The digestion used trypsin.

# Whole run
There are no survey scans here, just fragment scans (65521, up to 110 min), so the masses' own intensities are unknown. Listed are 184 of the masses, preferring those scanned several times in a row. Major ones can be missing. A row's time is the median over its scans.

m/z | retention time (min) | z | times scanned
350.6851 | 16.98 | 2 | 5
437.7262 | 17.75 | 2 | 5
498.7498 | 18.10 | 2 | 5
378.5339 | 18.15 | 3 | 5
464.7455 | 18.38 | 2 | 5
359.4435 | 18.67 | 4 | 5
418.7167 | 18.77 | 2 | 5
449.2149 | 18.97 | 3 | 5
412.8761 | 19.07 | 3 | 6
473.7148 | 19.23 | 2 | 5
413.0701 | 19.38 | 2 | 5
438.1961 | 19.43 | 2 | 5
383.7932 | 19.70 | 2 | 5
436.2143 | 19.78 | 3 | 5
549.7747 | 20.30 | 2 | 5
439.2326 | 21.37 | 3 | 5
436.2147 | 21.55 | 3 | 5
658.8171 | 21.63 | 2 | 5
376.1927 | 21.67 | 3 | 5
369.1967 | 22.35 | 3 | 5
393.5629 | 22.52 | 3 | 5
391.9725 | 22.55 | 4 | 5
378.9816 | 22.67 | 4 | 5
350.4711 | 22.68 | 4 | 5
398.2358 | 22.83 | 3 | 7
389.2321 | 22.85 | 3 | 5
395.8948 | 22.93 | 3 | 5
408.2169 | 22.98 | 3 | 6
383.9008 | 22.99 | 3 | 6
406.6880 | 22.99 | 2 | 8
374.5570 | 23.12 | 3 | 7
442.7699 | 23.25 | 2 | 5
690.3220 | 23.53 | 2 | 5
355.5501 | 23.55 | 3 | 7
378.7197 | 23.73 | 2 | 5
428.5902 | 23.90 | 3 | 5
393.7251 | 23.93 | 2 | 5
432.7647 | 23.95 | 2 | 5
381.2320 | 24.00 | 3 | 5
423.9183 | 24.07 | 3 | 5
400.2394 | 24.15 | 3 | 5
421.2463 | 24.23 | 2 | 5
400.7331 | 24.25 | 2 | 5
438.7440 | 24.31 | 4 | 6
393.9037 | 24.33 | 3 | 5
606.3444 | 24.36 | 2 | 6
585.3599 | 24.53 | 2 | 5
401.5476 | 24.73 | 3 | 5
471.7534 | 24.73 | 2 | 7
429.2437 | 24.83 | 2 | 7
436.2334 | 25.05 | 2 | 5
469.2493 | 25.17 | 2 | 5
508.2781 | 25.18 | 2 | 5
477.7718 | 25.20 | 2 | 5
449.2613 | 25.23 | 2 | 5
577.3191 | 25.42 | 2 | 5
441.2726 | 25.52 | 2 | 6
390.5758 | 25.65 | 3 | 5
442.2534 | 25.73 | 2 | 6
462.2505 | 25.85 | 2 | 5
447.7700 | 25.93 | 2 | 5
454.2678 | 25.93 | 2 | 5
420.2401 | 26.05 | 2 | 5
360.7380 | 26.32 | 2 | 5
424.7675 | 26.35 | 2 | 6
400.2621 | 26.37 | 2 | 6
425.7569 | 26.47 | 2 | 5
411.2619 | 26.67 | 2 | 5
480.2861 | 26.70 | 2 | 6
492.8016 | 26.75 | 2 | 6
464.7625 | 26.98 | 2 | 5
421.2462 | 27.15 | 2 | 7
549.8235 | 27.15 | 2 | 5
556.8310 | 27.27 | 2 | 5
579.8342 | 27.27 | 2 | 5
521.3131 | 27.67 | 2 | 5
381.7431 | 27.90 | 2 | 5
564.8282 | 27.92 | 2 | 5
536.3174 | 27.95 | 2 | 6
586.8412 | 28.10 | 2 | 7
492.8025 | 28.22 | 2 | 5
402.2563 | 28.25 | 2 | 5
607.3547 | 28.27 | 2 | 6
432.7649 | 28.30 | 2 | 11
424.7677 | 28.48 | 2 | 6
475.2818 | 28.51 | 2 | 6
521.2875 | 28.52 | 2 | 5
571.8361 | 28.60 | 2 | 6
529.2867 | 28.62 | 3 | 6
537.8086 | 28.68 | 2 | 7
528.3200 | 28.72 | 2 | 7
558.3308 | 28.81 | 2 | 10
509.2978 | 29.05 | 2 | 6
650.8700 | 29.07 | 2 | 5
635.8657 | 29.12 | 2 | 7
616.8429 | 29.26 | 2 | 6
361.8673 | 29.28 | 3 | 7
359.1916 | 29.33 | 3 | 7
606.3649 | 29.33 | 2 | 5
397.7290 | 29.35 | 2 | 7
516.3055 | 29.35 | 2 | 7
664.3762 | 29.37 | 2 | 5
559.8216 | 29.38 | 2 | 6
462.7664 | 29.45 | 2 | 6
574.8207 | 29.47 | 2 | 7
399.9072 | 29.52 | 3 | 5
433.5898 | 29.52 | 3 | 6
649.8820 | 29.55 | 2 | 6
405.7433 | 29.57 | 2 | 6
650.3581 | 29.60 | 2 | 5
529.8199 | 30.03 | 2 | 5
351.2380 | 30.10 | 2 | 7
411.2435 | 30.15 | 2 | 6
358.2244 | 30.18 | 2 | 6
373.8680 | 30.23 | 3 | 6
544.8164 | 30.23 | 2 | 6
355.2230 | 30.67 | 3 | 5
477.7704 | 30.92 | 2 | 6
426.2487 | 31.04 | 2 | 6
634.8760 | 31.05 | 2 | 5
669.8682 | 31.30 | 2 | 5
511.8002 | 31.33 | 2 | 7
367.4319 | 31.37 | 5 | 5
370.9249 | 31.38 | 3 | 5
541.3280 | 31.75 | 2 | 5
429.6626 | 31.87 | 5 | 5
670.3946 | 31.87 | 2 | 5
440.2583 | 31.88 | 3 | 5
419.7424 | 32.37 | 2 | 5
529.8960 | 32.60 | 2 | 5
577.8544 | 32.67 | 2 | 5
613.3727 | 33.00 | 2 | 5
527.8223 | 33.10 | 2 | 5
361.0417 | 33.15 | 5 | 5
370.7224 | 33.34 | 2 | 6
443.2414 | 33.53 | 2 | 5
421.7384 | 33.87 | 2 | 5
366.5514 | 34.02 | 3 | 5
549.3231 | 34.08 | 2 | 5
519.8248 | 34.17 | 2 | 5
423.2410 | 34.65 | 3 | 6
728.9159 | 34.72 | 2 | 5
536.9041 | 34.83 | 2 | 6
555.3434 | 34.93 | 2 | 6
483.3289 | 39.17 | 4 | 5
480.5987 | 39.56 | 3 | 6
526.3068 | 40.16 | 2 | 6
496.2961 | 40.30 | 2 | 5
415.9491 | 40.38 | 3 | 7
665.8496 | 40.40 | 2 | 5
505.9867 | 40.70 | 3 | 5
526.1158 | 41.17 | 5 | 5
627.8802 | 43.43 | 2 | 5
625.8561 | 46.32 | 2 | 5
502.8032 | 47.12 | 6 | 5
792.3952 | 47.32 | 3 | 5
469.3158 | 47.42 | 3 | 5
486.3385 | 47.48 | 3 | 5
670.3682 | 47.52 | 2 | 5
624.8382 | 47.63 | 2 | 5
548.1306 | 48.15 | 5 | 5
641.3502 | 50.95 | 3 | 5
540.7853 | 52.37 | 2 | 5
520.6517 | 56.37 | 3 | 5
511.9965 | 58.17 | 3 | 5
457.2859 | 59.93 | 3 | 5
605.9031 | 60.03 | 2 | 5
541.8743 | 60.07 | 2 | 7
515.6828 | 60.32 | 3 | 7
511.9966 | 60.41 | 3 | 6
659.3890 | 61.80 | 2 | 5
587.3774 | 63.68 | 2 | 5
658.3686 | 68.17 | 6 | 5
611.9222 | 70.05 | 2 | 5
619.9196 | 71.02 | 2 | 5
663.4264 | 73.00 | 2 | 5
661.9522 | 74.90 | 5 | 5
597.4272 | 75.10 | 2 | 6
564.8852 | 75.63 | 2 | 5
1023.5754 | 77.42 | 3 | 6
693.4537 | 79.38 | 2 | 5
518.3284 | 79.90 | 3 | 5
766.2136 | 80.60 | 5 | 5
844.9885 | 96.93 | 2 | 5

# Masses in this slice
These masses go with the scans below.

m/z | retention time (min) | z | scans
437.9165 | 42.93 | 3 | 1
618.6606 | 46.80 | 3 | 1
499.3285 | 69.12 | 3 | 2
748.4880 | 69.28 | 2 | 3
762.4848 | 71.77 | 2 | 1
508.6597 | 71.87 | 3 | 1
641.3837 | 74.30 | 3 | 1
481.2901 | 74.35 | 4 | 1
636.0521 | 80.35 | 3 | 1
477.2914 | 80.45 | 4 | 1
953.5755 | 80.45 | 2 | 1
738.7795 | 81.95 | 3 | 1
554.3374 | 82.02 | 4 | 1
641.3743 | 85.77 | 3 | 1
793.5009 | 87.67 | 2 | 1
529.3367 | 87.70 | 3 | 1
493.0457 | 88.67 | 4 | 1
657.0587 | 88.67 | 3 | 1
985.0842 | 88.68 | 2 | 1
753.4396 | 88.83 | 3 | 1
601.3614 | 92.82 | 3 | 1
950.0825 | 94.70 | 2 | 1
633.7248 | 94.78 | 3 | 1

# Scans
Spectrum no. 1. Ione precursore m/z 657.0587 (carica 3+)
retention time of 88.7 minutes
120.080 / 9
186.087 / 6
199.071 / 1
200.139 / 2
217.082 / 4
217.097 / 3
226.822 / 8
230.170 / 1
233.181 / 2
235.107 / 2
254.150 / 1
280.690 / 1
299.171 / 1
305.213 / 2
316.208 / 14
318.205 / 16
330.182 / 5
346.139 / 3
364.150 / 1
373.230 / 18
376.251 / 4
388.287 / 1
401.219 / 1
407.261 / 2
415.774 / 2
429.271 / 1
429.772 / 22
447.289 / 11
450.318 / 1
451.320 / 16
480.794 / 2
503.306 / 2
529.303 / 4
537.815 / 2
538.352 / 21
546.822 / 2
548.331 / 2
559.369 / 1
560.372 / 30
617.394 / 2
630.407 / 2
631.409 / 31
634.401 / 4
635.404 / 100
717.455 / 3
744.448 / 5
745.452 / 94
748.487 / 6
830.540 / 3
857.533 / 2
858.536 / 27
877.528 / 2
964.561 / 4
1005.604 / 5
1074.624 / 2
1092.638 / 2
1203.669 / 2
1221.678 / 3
Annotation:
451.320 y1 +K(+304.21)
538.352 y2 +S
635.404 y3 +P
318.205 y3^2
748.487 y4 +L
877.528 y5 +E
964.561 y6 +S
376.251 b1 +(+304.21)-A
447.289 b2 +A
560.372 b3 +L
631.409 b4 +A
745.452 b5 +N
858.536 b6 +L
1005.604 b7 +F
1092.638 b8 +S
1221.678 b9 +E
617.394 y3-H2O
1074.624 b8-H2O
1203.669 b9-H2O
717.455 a5
830.540 a6
186.087 AN internal
199.071 SE-H2O internal
217.082 SE internal
217.097 FS-H2O internal
235.107 FS internal
299.171 LAN internal
346.139 FSE-H2O internal
364.150 FSE internal
120.080 imm. F
305.213 tag ion
Peptide: (+304.21)-AALANLFSELPSK(+304.21) [0.50] or (+304.21)-AALANIFSELPSK(+304.21) [0.50]

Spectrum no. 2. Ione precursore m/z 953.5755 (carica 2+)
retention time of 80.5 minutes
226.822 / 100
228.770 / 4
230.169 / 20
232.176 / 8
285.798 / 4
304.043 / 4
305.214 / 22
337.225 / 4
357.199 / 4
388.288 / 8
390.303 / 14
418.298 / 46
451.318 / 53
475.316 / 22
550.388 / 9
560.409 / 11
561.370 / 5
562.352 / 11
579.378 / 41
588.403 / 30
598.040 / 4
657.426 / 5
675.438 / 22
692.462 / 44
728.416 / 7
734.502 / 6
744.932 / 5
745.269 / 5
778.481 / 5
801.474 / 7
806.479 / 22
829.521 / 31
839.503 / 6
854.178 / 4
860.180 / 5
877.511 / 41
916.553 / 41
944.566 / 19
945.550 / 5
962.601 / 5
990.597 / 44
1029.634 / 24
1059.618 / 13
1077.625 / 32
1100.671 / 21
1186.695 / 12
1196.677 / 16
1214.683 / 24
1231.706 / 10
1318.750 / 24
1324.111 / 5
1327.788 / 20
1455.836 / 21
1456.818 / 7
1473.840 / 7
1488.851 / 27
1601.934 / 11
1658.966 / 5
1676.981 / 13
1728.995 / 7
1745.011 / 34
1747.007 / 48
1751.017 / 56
Annotation:
451.318 y1 +K(+304.21)
579.378 y2 +Q
692.462 y3 +L
829.521 y4 +H
916.553 y5 +S
1029.634 y6 +L
1100.671 y7 +A
1231.706 y8 +M
1318.750 y9 +S
1488.851 y11 +GL
744.932 y11^2
418.298 b1 +(+304.21)-L
475.316 b2 +G
588.403 b3 +L
675.438 b4 +S
806.479 b5 +M
877.511 b6 +A
990.597 b7 +L
1077.625 b8 +S
1214.683 b9 +H
1327.788 b10 +L
1455.836 b11 +Q
728.416 b11^2
561.370 y2-H2O
562.352 y2-NH3
657.426 b4-H2O
1059.618 b8-H2O
1196.677 b9-H2O
390.303 a1
560.409 a3
778.481 a5
962.601 a7
1186.695 a9
944.566 precursor-H2O^2
305.214 tag ion
Peptide: (+304.21)-LGLSMALSHLQK(+304.21) [0.99]

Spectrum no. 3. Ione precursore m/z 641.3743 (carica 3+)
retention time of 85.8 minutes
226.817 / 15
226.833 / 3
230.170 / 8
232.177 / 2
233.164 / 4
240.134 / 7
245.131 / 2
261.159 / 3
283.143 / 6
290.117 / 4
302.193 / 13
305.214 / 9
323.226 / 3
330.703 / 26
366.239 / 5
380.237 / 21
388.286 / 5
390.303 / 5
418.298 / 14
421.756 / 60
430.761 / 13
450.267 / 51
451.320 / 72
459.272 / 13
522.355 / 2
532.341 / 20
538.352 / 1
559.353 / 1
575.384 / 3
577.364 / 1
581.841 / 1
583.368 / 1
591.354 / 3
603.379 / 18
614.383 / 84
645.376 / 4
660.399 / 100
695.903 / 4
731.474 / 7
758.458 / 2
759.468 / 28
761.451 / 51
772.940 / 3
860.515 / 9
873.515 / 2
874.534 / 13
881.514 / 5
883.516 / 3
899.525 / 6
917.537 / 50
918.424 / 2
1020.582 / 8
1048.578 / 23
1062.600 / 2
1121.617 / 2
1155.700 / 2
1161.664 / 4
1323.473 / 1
Annotation:
451.320 y1 +K(+304.21)
614.383 y2 +Y
761.451 y3 +F
874.534 y4 +L
1062.600 y6 +GM
418.298 b1 +(+304.21)-I
532.341 b2 +N
603.379 b3 +A
660.399 b4 +G
759.468 b5 +V
860.515 b6 +T
917.537 b7 +G
1048.578 b8 +M
1161.664 b9 +L
899.525 b7-H2O
390.303 a1
575.384 a3
731.474 a5
1020.582 a8
233.164 LF-CO internal
245.131 ML internal
261.159 LF internal
290.117 TGM internal
305.214 tag ion
Peptide: (+304.21)-INAGVTGMLFYK(+304.21) [0.99]

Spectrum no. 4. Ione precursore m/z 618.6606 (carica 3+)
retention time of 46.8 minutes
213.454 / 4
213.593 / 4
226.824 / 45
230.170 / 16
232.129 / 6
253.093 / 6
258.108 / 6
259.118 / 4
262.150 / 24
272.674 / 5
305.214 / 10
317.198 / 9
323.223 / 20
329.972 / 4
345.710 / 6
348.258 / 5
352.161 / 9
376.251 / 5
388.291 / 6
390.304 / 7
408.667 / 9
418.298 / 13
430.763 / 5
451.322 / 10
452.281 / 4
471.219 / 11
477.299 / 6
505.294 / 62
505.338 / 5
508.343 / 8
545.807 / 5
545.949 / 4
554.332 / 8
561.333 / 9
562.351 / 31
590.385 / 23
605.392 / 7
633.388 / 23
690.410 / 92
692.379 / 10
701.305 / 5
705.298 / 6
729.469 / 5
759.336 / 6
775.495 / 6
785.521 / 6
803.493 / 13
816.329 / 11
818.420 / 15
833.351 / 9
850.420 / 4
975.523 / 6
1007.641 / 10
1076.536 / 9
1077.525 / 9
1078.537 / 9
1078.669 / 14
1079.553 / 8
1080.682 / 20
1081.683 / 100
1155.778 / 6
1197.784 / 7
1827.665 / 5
Annotation:
471.219 y4
418.298 b1 +(+304.21)-I
562.351 b3 +SG
633.388 b4 +A
690.410 b5 +G
803.493 b6 +I
692.379 b11^2
818.420 b13^2 +HD
390.304 a1
605.392 a4
775.495 a6
352.161 VHD internal
305.214 tag ion
Peptide: (+304.21)-ISGAGIQESHVHDVT [0.99]

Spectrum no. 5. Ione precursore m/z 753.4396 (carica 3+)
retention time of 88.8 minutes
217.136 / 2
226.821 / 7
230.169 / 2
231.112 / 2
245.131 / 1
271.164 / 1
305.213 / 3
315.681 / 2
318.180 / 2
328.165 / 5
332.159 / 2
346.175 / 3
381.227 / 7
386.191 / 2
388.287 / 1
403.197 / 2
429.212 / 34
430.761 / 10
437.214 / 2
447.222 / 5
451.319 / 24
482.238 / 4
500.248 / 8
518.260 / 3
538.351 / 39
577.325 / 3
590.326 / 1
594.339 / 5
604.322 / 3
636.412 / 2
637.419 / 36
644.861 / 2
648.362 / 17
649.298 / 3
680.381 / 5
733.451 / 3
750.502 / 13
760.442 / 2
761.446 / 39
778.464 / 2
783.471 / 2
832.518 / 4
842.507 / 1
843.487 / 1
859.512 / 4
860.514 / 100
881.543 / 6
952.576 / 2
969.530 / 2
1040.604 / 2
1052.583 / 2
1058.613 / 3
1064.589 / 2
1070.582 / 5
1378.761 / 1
Annotation:
451.319 y1 +K(+304.21)
538.351 y2 +S
637.419 y3 +V
750.502 y4 +I
881.543 y5 +M
952.576 y6 +A
577.325 b3 +(+304.21)-NGT
648.362 b4 +A
761.446 b5 +L
860.514 b6 +V
1058.613 b8 +PT
842.507 b6-H2O
843.487 b6-NH3
1040.604 b8-H2O
733.451 a5
832.518 a6
217.136 MI-CO internal
245.131 MI internal
328.165 PTF-H2O internal
346.175 PTF internal
447.222 PTFT internal
518.260 PTFTA internal
649.298 PTFTAM internal
305.213 tag ion
Peptide: (+304.21)-NGTALVPTFTAMIVSK(+304.21) [0.99]

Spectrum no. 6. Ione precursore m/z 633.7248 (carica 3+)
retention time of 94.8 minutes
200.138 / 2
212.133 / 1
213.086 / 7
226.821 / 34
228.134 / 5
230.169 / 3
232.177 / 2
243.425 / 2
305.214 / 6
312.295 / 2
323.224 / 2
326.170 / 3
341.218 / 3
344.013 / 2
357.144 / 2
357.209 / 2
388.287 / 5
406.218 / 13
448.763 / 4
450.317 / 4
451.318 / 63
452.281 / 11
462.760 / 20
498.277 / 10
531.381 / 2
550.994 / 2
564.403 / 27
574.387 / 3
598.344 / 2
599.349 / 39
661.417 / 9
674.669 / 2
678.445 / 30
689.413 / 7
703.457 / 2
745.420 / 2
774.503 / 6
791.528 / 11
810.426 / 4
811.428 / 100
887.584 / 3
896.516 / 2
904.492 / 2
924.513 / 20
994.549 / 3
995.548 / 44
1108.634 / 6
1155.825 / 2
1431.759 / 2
Annotation:
451.318 y1 +K(+304.21)
564.403 y2 +I
678.445 y3 +N
791.528 y4 +L
452.281 b1 +(+304.21)-F
599.349 b2 +F
811.428 b4 +PD
924.513 b5 +L
995.548 b6 +A
1108.634 b7 +L
661.417 y3-NH3
774.503 y4-NH3
887.584 y5-NH3
896.516 a5
200.138 LN-CO internal
213.086 PD internal
228.134 LN internal
326.170 PDL internal
341.218 LLN internal
305.214 tag ion
Peptide: (+304.21)-FFPDLALLNIK(+304.21) [0.99]

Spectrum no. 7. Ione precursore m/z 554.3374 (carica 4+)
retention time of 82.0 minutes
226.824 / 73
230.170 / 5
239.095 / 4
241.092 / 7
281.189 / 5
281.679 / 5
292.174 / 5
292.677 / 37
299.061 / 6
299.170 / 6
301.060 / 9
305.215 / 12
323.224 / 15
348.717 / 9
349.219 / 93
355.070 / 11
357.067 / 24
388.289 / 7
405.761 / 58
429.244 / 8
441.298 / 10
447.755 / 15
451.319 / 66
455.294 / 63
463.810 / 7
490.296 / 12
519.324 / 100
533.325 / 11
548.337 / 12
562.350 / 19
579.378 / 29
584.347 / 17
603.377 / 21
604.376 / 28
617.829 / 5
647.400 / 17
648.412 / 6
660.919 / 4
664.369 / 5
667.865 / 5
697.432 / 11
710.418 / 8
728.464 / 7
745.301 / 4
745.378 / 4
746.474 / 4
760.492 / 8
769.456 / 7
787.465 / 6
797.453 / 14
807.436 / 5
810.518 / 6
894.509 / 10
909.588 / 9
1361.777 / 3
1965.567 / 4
Annotation:
451.319 y1 +K(+304.21)
579.378 y2 +Q
710.418 y3 +M
797.453 y4 +S
894.509 y5 +P
447.755 y5^2
584.347 b3 +(+304.21)-AAH
292.677 b3^2
697.432 b4 +L
349.219 b4^2
810.518 b5 +L
405.761 b5^2
909.588 b6 +V
455.294 b6^2
519.324 b7^2 +Q
604.376 b9^2 +AV
660.919 b10^2 +L
562.350 y2-NH3
281.679 y2-NH3^2
299.170 VQA internal
305.215 tag ion
Peptide: (+304.21)-AAHLLVQAVLPSMQK(+304.21) [0.99]

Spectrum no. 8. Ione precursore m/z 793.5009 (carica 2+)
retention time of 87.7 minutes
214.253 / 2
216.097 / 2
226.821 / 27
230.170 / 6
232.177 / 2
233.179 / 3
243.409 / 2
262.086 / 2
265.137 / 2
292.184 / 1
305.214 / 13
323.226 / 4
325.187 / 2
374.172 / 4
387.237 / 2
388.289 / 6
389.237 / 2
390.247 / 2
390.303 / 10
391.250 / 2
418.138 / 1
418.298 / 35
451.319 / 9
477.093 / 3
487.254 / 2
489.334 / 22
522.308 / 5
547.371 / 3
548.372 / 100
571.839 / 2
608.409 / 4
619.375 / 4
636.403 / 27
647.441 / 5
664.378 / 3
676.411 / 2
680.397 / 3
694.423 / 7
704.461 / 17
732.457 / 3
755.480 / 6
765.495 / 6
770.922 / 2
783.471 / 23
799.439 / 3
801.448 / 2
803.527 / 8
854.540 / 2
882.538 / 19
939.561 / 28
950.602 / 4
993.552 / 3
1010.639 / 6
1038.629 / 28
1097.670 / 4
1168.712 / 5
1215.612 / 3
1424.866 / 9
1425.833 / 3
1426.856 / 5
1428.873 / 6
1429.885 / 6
Annotation:
451.319 y1 +K(+304.21)
548.372 y2 +P
647.441 y3 +V
704.461 y4 +G
803.527 y5 +V
950.602 y6 +F
1097.670 y7 +F
1168.712 y8 +A
418.298 b1 +(+304.21)-I
489.334 b2 +A
636.403 b3 +F
783.471 b4 +F
882.538 b5 +V
939.561 b6 +G
1038.629 b7 +V
390.303 a1
608.409 a3
755.480 a4
854.540 a5
1010.639 a7
305.214 tag ion
Peptide: (+304.21)-IAFFVGVPK(+304.21) [0.99]

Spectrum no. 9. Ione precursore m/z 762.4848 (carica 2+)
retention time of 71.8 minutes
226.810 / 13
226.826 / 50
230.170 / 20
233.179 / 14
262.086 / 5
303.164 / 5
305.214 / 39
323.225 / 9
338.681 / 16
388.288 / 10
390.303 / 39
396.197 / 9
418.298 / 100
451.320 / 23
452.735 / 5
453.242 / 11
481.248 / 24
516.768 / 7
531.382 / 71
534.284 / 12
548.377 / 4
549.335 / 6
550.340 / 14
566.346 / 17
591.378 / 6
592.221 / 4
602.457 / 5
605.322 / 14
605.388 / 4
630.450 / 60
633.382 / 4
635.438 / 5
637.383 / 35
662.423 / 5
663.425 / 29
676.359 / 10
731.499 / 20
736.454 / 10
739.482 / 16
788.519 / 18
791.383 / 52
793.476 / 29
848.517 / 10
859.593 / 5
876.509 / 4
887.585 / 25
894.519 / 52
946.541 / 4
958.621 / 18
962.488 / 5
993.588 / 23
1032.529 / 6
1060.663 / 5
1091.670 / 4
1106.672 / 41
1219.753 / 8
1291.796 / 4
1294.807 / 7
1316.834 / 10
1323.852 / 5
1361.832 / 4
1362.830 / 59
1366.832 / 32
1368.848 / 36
Annotation:
451.320 y1 +K(+304.21)
566.346 y2 +S(+27.99)
637.383 y3 +A
736.454 y4 +V
793.476 y5 +G
894.519 y6 +T
993.588 y7 +V
1106.672 y8 +L
418.298 b1 +(+304.21)-I
531.382 b2 +L
630.450 b3 +V
731.499 b4 +T
788.519 b5 +G
887.585 b6 +V
958.621 b7 +A
876.509 y6-H2O
390.303 a1
602.457 a3
859.593 a6
305.214 tag ion
Peptide: (+304.21)-ILVTGVAS(+27.99)K(+304.21) [0.90]

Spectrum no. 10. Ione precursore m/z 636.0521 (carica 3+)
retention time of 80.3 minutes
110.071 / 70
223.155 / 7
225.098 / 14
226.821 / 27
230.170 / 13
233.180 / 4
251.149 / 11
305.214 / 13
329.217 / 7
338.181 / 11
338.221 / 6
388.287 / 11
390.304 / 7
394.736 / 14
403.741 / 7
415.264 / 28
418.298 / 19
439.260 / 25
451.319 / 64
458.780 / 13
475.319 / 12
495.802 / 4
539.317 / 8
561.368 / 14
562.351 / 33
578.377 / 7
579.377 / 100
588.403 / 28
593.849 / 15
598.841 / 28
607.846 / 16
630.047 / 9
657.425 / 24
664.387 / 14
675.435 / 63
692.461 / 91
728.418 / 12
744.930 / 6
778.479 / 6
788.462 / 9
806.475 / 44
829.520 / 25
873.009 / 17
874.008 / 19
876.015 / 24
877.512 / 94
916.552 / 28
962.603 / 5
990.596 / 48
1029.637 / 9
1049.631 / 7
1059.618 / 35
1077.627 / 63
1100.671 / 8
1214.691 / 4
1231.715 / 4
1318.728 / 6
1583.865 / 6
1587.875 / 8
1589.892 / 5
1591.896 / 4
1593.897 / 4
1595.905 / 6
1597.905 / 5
Same neutral mass as scan 2, in a different charge state and at about the same time. The peaks in common include that scan's y2, y3, y4, y5, y6, y7, y8 and y11^2.
Annotation:
451.319 y1 +K(+304.21)
579.377 y2 +Q
692.461 y3 +L
829.520 y4 +H
415.264 y4^2
916.552 y5 +S
458.780 y5^2
1029.637 y6 +L
1100.671 y7 +A
1231.715 y8 +M
744.930 y11^2 +GLS
418.298 b1 +(+304.21)-L
475.319 b2 +G
588.403 b3 +L
675.435 b4 +S
806.475 b5 +M
877.512 b6 +A
990.596 b7 +L
1077.627 b8 +S
1214.691 b9 +H
607.846 b9^2
664.387 b10^2 +L
728.418 b11^2 +Q
561.368 y2-H2O
562.351 y2-NH3
338.221 y3-NH3^2
657.425 b4-H2O
788.462 b5-H2O
1059.618 b8-H2O
598.841 b9-H2O^2
390.304 a1
778.479 a5
962.603 a7
1049.631 a8
630.047 precursor-H2O^3
223.155 HL-CO internal
225.098 SH internal
251.149 HL internal
338.181 LSH internal
110.071 imm. H
305.214 tag ion
Peptide: (+304.21)-LGLSMALSHLQK(+304.21) [0.99]

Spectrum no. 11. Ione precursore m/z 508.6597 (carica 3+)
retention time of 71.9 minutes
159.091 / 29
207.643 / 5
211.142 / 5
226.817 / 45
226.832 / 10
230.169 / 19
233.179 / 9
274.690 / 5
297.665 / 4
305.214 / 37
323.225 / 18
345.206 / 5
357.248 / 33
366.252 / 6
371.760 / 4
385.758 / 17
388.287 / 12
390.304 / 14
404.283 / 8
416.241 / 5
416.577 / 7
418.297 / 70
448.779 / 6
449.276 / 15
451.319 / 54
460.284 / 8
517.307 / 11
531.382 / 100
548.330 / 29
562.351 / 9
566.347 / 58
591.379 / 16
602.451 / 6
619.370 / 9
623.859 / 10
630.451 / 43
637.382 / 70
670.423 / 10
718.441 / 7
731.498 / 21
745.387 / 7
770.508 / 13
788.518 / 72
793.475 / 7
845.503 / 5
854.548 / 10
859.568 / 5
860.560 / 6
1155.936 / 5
Same neutral mass as scan 9, at another charge and at about the same time. Recurring here: scan 9's b2, b3, b4, b5, y1, y2, y3 and y5.
Annotation:
451.319 y1 +K(+304.21)
566.347 y2 +S(+27.99)
637.382 y3 +A
793.475 y5 +GV
418.297 b1 +(+304.21)-I
531.382 b2 +L
630.451 b3 +V
731.498 b4 +T
788.518 b5 +G
619.370 y3-H2O
718.441 y4-H2O
770.508 b5-H2O
390.304 a1
602.451 a3
305.214 tag ion
Peptide: (+304.21)-ILVTGVAS(+27.99)K(+304.21) [0.90]

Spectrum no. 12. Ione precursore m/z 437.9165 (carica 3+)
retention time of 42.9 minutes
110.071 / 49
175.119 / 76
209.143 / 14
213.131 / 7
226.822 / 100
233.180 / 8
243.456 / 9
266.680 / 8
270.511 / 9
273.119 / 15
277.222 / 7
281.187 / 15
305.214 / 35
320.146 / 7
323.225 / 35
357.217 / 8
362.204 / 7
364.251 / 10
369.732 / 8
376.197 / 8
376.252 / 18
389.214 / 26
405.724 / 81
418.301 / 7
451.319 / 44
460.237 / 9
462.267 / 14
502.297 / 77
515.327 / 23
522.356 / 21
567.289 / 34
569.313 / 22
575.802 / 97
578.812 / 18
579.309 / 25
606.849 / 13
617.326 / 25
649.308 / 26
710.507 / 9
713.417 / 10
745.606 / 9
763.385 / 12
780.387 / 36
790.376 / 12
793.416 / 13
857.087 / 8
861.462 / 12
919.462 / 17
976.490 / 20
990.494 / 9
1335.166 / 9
Annotation:
175.119 y1 +R
389.214 y3 +VD
502.297 y4 +L
617.326 y5 +D
780.387 y6 +Y
376.252 b1 +(+304.21)-A
266.680 b2^2 +R
405.724 b4^2 +YD
462.267 b5^2 +L
569.313 b7^2 +VD
273.119 y2-NH3
919.462 y7-NH3
460.237 y7-NH3^2
515.327 b2-NH3
793.416 b4-NH3
305.214 tag ion
Peptide: (+304.21)-ARYDLVDR [0.95]

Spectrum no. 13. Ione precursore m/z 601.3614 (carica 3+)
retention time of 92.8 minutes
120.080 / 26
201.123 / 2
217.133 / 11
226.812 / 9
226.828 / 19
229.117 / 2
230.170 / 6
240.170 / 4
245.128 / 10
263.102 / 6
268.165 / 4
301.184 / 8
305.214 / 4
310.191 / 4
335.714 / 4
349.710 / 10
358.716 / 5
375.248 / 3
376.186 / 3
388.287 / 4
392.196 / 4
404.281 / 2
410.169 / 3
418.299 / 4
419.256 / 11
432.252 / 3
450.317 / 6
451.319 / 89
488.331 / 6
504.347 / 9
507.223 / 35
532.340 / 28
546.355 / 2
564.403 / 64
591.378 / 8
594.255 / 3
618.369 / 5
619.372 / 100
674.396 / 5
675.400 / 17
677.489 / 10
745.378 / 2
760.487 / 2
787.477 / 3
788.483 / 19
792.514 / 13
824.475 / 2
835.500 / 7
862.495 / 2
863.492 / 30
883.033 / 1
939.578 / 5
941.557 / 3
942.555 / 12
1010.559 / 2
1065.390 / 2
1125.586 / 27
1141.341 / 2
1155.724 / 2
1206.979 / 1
Annotation:
451.319 y1 +K(+304.21)
564.403 y2 +L
677.489 y3 +L
792.514 y4 +D
939.578 y5 +F
419.256 b2 +(+304.21)-GG
532.340 b3 +L
619.372 b4 +S
863.492 b6 +PF
1010.559 b7 +F
1125.586 b8 +D
504.347 a3
591.378 a4
835.500 a6
201.123 LS internal
217.133 PF-CO internal
229.117 DL internal
245.128 PF internal
263.102 FD internal
376.186 FDL internal
392.196 PFF internal
410.169 FFD internal
507.223 PFFD internal
120.080 imm. F
305.214 tag ion
Peptide: (+304.21)-GGLSPFFDLLK(+304.21) [0.99]

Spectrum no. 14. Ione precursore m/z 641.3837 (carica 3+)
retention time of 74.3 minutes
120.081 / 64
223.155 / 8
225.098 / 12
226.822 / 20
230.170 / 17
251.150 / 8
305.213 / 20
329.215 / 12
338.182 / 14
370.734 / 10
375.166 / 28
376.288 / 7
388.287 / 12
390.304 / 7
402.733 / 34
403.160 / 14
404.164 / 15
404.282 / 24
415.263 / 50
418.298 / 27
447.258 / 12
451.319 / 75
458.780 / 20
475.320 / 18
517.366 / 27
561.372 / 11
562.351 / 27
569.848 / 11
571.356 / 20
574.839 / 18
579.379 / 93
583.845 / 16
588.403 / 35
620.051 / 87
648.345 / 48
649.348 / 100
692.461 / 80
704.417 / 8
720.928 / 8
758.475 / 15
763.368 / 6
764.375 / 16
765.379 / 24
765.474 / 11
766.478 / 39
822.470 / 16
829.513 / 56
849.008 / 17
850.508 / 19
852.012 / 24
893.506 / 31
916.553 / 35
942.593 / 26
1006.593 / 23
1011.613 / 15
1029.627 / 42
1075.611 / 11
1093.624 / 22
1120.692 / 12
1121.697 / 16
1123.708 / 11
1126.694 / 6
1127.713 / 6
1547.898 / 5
Against scan 2, the neutral mass is about 15.99 Da heavier. Recurring here: scan 2's b2, b3, y1, y2, y3, y4, y5 and y6. Moved by the same mass: scan 2's b5 to 822.470, b6 to 893.506, b7 to 1006.593, b8 to 1093.624.
Annotation:
451.319 y1 +K(+304.21)
579.379 y2 +Q
692.461 y3 +L
829.513 y4 +H
415.263 y4^2
916.553 y5 +S
458.780 y5^2
1029.627 y6 +L
418.298 b1 +(+304.21)-L
475.320 b2 +G
588.403 b3 +L
822.470 b5 +SM(+15.99)
893.506 b6 +A
1006.593 b7 +L
1093.624 b8 +S
562.351 y2-NH3
758.475 b5-CH4SO
942.593 b7-CH4SO
1075.611 b8-H2O
390.304 a1
620.051 precursor-CH4SO^3
223.155 HL-CO internal
225.098 SH internal
251.150 HL internal
338.182 LSH internal
305.213 tag ion
Peptide: (+304.21)-LGLSM(+15.99)ALSHLQK(+304.21) [0.99]

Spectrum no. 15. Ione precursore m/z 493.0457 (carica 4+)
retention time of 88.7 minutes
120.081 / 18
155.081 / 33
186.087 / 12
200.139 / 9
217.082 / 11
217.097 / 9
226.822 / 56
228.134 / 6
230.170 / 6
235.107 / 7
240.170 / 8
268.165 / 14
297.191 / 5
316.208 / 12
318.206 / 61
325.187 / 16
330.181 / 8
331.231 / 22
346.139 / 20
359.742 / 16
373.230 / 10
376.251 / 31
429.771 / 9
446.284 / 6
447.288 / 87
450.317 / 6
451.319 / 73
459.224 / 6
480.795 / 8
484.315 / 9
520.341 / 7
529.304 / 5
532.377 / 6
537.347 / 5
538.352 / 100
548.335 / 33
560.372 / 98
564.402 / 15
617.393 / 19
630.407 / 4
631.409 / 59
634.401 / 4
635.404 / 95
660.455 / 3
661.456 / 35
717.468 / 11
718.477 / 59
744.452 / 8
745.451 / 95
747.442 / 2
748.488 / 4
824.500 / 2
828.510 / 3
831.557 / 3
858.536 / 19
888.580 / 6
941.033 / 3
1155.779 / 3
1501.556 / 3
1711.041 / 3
Annotation:
451.319 y1 +K(+304.21)
538.352 y2 +S
635.404 y3 +P
318.206 y3^2
748.488 y4 +L
376.251 b1 +(+304.21)-A
447.288 b2 +A
560.372 b3 +L
631.409 b4 +A
745.451 b5 +N
858.536 b6 +L
520.341 y2-H2O
617.393 y3-H2O
532.377 a3
186.087 AN internal
200.139 NL-CO internal
217.082 SE internal
217.097 FS-H2O internal
228.134 NL internal
235.107 FS internal
120.081 imm. F
Peptide: (+304.21)-AALANLFSELPSK(+304.21) [0.50] or (+304.21)-AALANIFSELPSK(+304.21) [0.50]

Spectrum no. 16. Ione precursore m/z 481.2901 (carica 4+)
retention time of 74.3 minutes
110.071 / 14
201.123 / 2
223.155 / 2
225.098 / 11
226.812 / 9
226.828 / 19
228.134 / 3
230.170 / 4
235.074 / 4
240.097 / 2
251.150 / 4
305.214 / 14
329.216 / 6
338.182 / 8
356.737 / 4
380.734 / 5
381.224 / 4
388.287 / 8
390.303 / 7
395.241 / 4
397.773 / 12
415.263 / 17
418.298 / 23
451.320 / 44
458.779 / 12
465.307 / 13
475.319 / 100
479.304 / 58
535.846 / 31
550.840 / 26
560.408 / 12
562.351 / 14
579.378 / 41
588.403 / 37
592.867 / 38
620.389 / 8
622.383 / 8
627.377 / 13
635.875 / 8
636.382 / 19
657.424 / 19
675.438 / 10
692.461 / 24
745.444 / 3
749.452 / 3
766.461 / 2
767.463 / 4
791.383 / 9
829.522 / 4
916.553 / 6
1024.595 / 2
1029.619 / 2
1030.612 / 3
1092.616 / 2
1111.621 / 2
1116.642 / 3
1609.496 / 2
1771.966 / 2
The same neutral mass as scan 14, in a different charge state and at about the same time. The peaks in common include that scan's b3, y1, y2, y3, y4, y4^2, y5 and y5^2.
Annotation:
451.320 y1 +K(+304.21)
579.378 y2 +Q
692.461 y3 +L
829.522 y4 +H
415.263 y4^2
916.553 y5 +S
458.779 y5^2
550.840 y7^2 +AL
418.298 b1 +(+304.21)-L
475.319 b2 +G
588.403 b3 +L
675.438 b4 +S
562.351 y2-NH3
657.424 b4-H2O
1029.619 b8-CH4SO
390.303 a1
560.408 a3
201.123 LS internal
223.155 HL-CO internal
225.098 SH internal
235.074 SM(+15.99) internal
251.150 HL internal
338.182 LSH internal
110.071 imm. H
305.214 tag ion
Peptide: (+304.21)-LGLSM(+15.99)ALSHLQK(+304.21) [0.99]

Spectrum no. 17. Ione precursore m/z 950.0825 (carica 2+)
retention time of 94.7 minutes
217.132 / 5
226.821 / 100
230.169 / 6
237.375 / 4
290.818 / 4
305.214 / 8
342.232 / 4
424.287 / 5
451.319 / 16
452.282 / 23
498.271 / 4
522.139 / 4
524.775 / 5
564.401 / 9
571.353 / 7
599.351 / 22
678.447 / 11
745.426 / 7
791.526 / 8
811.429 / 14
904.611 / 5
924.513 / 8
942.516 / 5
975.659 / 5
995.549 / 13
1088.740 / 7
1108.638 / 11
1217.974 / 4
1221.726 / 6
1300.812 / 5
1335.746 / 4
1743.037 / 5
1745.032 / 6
The same neutral mass as scan 6, at another charge and at about the same time. Recurring here: that scan's b4, b5, b6, b7, y1, y2, y3 and y4.
Annotation:
451.319 y1 +K(+304.21)
564.401 y2 +I
678.447 y3 +N
791.526 y4 +L
904.611 y5 +L
975.659 y6 +A
1088.740 y7 +L
1300.812 y9 +PD
452.282 b1 +(+304.21)-F
599.351 b2 +F
811.429 b4 +PD
924.513 b5 +L
995.549 b6 +A
1108.638 b7 +L
1221.726 b8 +L
1335.746 b9 +N
424.287 a1
571.353 a2
305.214 tag ion
Peptide: (+304.21)-FFPDLALLNIK(+304.21) [0.99]

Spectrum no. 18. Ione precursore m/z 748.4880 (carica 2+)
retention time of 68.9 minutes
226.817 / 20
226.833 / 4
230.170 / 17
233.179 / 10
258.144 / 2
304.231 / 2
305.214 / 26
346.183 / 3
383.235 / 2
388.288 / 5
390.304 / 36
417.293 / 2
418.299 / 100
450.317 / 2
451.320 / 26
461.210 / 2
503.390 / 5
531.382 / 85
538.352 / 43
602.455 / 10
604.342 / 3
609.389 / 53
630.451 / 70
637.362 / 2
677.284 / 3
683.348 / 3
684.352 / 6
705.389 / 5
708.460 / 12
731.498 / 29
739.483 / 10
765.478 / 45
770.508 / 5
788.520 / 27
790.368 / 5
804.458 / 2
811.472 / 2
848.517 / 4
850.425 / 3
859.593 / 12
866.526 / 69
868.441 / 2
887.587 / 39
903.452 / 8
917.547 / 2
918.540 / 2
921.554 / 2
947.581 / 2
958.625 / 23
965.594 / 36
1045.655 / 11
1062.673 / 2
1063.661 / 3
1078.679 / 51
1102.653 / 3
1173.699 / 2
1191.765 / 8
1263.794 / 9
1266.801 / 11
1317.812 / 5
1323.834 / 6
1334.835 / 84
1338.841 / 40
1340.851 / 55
Compared with scan 9, this peptide measures about 27.99 Da lighter. Recurring here: that scan's b1, b2, b3, b4, b5, b6, b7 and y1. Moved by the same mass: scan 9's y2 to 538.352, y3 to 609.389, y4 to 708.460, y5 to 765.478, y6 to 866.526.
Annotation:
451.320 y1 +K(+304.21)
538.352 y2 +S
609.389 y3 +A
708.460 y4 +V
765.478 y5 +G
866.526 y6 +T
965.594 y7 +V
1078.679 y8 +L
418.299 b1 +(+304.21)-I
531.382 b2 +L
630.451 b3 +V
731.498 b4 +T
788.520 b5 +G
887.587 b6 +V
958.625 b7 +A
1045.655 b8 +S
848.517 y6-H2O
947.581 y7-H2O
770.508 b5-H2O
390.304 a1
503.390 a2
602.455 a3
859.593 a6
739.483 precursor-H2O^2
258.144 VTG internal
305.214 tag ion
Peptide: (+304.21)-ILVTGVASK(+304.21) [0.99]
Likely interfering peptide: (+304.21)-YSEPSFNNVIITDDNGR [z=3] - y3 346.183, y4 461.210, y6 677.284, b3 684.352, y7 790.368, b5 868.441, y8 903.452

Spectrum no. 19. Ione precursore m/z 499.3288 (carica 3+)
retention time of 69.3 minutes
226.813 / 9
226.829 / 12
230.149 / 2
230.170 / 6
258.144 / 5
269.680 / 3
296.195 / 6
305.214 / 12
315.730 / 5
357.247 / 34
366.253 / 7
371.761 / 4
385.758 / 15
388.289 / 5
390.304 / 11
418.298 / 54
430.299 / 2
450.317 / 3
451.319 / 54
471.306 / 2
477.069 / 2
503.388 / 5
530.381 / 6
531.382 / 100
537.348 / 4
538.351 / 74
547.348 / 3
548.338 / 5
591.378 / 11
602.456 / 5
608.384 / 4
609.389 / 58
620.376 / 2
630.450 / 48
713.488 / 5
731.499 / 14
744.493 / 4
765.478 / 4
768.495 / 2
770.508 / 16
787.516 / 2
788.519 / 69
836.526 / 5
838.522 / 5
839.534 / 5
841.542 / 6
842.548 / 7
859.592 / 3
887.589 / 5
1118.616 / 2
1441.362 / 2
The same neutral mass as scan 18, in a different charge state and at about the same time. The peaks in common include scan 18's b3, b4, b5, b6, y1, y2, y3 and y5.
Annotation:
451.319 y1 +K(+304.21)
538.351 y2 +S
269.680 y2^2
609.389 y3 +A
765.478 y5 +GV
418.298 b1 +(+304.21)-I
531.382 b2 +L
630.450 b3 +V
731.499 b4 +T
788.519 b5 +G
887.589 b6 +V
591.378 y3-H2O
296.195 y3-H2O^2
713.488 b4-H2O
770.508 b5-H2O
390.304 a1
503.388 a2
602.456 a3
859.592 a6
258.144 VTG internal
305.214 tag ion
Peptide: (+304.21)-ILVTGVASK(+304.21) [0.99]

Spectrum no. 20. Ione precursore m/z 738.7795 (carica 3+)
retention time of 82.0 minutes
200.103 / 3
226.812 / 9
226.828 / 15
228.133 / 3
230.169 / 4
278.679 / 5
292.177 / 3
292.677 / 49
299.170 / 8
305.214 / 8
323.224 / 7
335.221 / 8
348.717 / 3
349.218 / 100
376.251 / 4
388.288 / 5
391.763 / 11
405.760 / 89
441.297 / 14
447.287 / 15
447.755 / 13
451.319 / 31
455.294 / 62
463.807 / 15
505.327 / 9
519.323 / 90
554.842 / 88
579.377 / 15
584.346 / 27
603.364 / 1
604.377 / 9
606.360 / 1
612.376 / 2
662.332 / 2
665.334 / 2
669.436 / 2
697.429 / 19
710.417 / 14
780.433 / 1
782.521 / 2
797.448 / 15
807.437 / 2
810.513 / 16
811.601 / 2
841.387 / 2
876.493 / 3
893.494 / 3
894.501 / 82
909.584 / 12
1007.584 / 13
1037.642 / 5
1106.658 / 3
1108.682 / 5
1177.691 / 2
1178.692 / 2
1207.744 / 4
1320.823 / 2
Same neutral mass as scan 7, at another charge and at about the same time. The peaks in common include that scan's b7^2, b9^2, y1, y2, y3, y4, y5 and y5^2.
Annotation:
451.319 y1 +K(+304.21)
579.377 y2 +Q
710.417 y3 +M
797.448 y4 +S
894.501 y5 +P
447.755 y5^2
1007.584 y6 +L
1106.658 y7 +V
1177.691 y8 +A
376.251 b1 +(+304.21)-A
447.287 b2 +A
584.346 b3 +H
292.677 b3^2
697.429 b4 +L
349.218 b4^2
810.513 b5 +L
405.760 b5^2
909.584 b6 +V
455.294 b6^2
1037.642 b7 +Q
519.323 b7^2
1108.682 b8 +A
554.842 b8^2
1207.744 b9 +V
604.377 b9^2
1320.823 b10 +L
876.493 y5-H2O
669.436 a4
782.521 a5
200.103 QA internal
228.133 VQ internal
299.170 VQA internal
305.214 tag ion
1178.692 y8 iso1
Peptide: (+304.21)-AAHLLVQAVLPSMQK(+304.21) [0.99]

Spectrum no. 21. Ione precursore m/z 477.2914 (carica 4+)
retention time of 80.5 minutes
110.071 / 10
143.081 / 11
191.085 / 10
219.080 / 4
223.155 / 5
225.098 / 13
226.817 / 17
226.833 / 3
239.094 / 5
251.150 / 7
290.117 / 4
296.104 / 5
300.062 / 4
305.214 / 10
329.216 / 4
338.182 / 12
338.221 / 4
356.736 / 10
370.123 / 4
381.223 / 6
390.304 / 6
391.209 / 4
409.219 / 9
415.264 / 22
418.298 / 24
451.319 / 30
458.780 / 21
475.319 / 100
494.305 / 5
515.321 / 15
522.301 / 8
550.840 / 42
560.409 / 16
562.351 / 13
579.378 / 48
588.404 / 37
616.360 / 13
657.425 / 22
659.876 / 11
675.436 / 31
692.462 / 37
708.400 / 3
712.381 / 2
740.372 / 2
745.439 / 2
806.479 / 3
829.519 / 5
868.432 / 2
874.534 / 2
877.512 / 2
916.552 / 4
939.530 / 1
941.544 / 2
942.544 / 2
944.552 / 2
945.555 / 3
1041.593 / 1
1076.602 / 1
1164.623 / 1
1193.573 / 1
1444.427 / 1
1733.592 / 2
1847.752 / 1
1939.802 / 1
Same neutral mass as scan 2, in a different charge state and at about the same time. Recurring here: that scan's b4, b5, b6, y1, y2, y3, y4 and y5.
Annotation:
451.319 y1 +K(+304.21)
579.378 y2 +Q
692.462 y3 +L
829.519 y4 +H
415.264 y4^2
916.552 y5 +S
458.780 y5^2
515.321 y6^2 +L
550.840 y7^2 +A
616.360 y8^2 +M
659.876 y9^2 +S
418.298 b1 +(+304.21)-L
475.319 b2 +G
588.404 b3 +L
675.436 b4 +S
806.479 b5 +M
877.512 b6 +A
562.351 y2-NH3
338.221 y3-NH3^2
657.425 b4-H2O
390.304 a1
560.409 a3
191.085 SM-CO internal
219.080 SM internal
223.155 HL-CO internal
225.098 SH internal
251.150 HL internal
290.117 SMA internal
338.182 LSH internal
409.219 ALSH internal
110.071 imm. H
305.214 tag ion
Peptide: (+304.21)-LGLSMALSHLQK(+304.21) [0.99]

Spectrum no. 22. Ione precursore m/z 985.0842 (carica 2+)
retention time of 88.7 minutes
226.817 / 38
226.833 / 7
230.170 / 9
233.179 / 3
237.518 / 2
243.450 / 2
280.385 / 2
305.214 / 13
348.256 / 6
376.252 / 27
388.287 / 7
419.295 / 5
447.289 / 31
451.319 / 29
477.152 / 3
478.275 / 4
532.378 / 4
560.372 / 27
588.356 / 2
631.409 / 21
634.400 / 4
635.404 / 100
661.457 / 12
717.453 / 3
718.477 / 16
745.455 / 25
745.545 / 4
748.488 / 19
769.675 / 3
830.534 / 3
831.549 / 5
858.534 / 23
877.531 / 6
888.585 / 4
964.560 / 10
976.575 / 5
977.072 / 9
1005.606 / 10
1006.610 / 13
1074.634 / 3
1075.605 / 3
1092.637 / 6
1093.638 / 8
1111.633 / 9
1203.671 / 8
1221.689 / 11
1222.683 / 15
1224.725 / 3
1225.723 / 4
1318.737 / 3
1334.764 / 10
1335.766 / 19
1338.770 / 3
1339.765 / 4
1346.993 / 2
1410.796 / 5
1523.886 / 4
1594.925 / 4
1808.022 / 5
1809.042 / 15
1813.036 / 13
Annotation:
451.319 y1 +K(+304.21)
635.404 y3 +PS
748.488 y4 +L
877.531 y5 +E
964.560 y6 +S
1111.633 y7 +F
1224.725 y8 +L
1338.770 y9 +N
376.252 b1 +(+304.21)-A
447.289 b2 +A
560.372 b3 +L
631.409 b4 +A
745.455 b5 +N
858.534 b6 +L
1005.606 b7 +F
1092.637 b8 +S
1221.689 b9 +E
1334.764 b10 +L
1074.634 b8-H2O
1075.605 b8-NH3
1203.671 b9-H2O
348.256 a1
419.295 a2
532.378 a3
717.453 a5
976.575 precursor-NH3^2
305.214 tag ion
977.072 precursor-NH3^2 iso1
1006.610 b7 iso1
1093.638 b8 iso1
1222.683 b9 iso1
1225.723 y8 iso1
1339.765 y9 iso1
Peptide: (+304.21)-AALANLFSELPSK(+304.21) [0.50] or (+304.21)-AALANIFSELPSK(+304.21) [0.50]

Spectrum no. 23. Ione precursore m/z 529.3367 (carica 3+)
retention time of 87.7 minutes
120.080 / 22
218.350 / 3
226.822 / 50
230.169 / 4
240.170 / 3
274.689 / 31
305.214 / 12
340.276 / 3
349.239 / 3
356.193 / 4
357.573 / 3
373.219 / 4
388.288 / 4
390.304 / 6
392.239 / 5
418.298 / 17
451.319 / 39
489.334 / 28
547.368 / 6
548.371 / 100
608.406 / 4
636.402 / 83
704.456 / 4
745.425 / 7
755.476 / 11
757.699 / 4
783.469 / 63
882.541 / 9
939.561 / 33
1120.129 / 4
Same neutral mass as scan 8, in a different charge state and at about the same time. Recurring here: that scan's b2, b3, b4, b5, b6, y1, y2 and y4.
Annotation:
451.319 y1 +K(+304.21)
548.371 y2 +P
274.689 y2^2
704.456 y4 +GV
418.298 b1 +(+304.21)-I
489.334 b2 +A
636.402 b3 +F
783.469 b4 +F
882.541 b5 +V
939.561 b6 +G
390.304 a1
608.406 a3
755.476 a4
120.080 imm. F
305.214 tag ion
Peptide: (+304.21)-IAFFVGVPK(+304.21) [0.99]

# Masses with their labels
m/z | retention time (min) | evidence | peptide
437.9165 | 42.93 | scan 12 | (+304.21)-ARYDLVDR
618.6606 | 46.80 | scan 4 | (+304.21)-ISGAGIQESHVHDVT
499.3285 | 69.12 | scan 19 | (+304.21)-ILVTGVASK(+304.21)
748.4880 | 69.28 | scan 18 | (+304.21)-ILVTGVASK(+304.21)
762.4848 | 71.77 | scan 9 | (+304.21)-ILVTGVAS(+27.99)K(+304.21)
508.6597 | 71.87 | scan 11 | (+304.21)-ILVTGVAS(+27.99)K(+304.21)
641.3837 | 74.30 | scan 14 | (+304.21)-LGLSM(+15.99)ALSHLQK(+304.21)
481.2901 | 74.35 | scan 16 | (+304.21)-LGLSM(+15.99)ALSHLQK(+304.21)
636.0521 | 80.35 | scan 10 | (+304.21)-LGLSMALSHLQK(+304.21)
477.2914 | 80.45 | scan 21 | (+304.21)-LGLSMALSHLQK(+304.21)
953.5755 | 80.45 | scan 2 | (+304.21)-LGLSMALSHLQK(+304.21)
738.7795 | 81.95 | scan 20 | (+304.21)-AAHLLVQAVLPSMQK(+304.21)
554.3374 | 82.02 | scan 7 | (+304.21)-AAHLLVQAVLPSMQK(+304.21)
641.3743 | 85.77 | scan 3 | (+304.21)-INAGVTGMLFYK(+304.21)
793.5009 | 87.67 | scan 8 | (+304.21)-IAFFVGVPK(+304.21)
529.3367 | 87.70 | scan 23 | (+304.21)-IAFFVGVPK(+304.21)
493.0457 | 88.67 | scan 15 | (+304.21)-AALANLFSELPSK(+304.21) (I or L uncertain)
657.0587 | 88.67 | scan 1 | (+304.21)-AALANLFSELPSK(+304.21) (I or L uncertain)
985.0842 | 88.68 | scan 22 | (+304.21)-AALANLFSELPSK(+304.21) (I or L uncertain)
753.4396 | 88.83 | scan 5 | (+304.21)-NGTALVPTFTAMIVSK(+304.21)
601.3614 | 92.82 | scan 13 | (+304.21)-GGLSPFFDLLK(+304.21)
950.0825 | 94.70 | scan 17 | (+304.21)-FFPDLALLNIK(+304.21)
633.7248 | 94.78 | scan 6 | (+304.21)-FFPDLALLNIK(+304.21)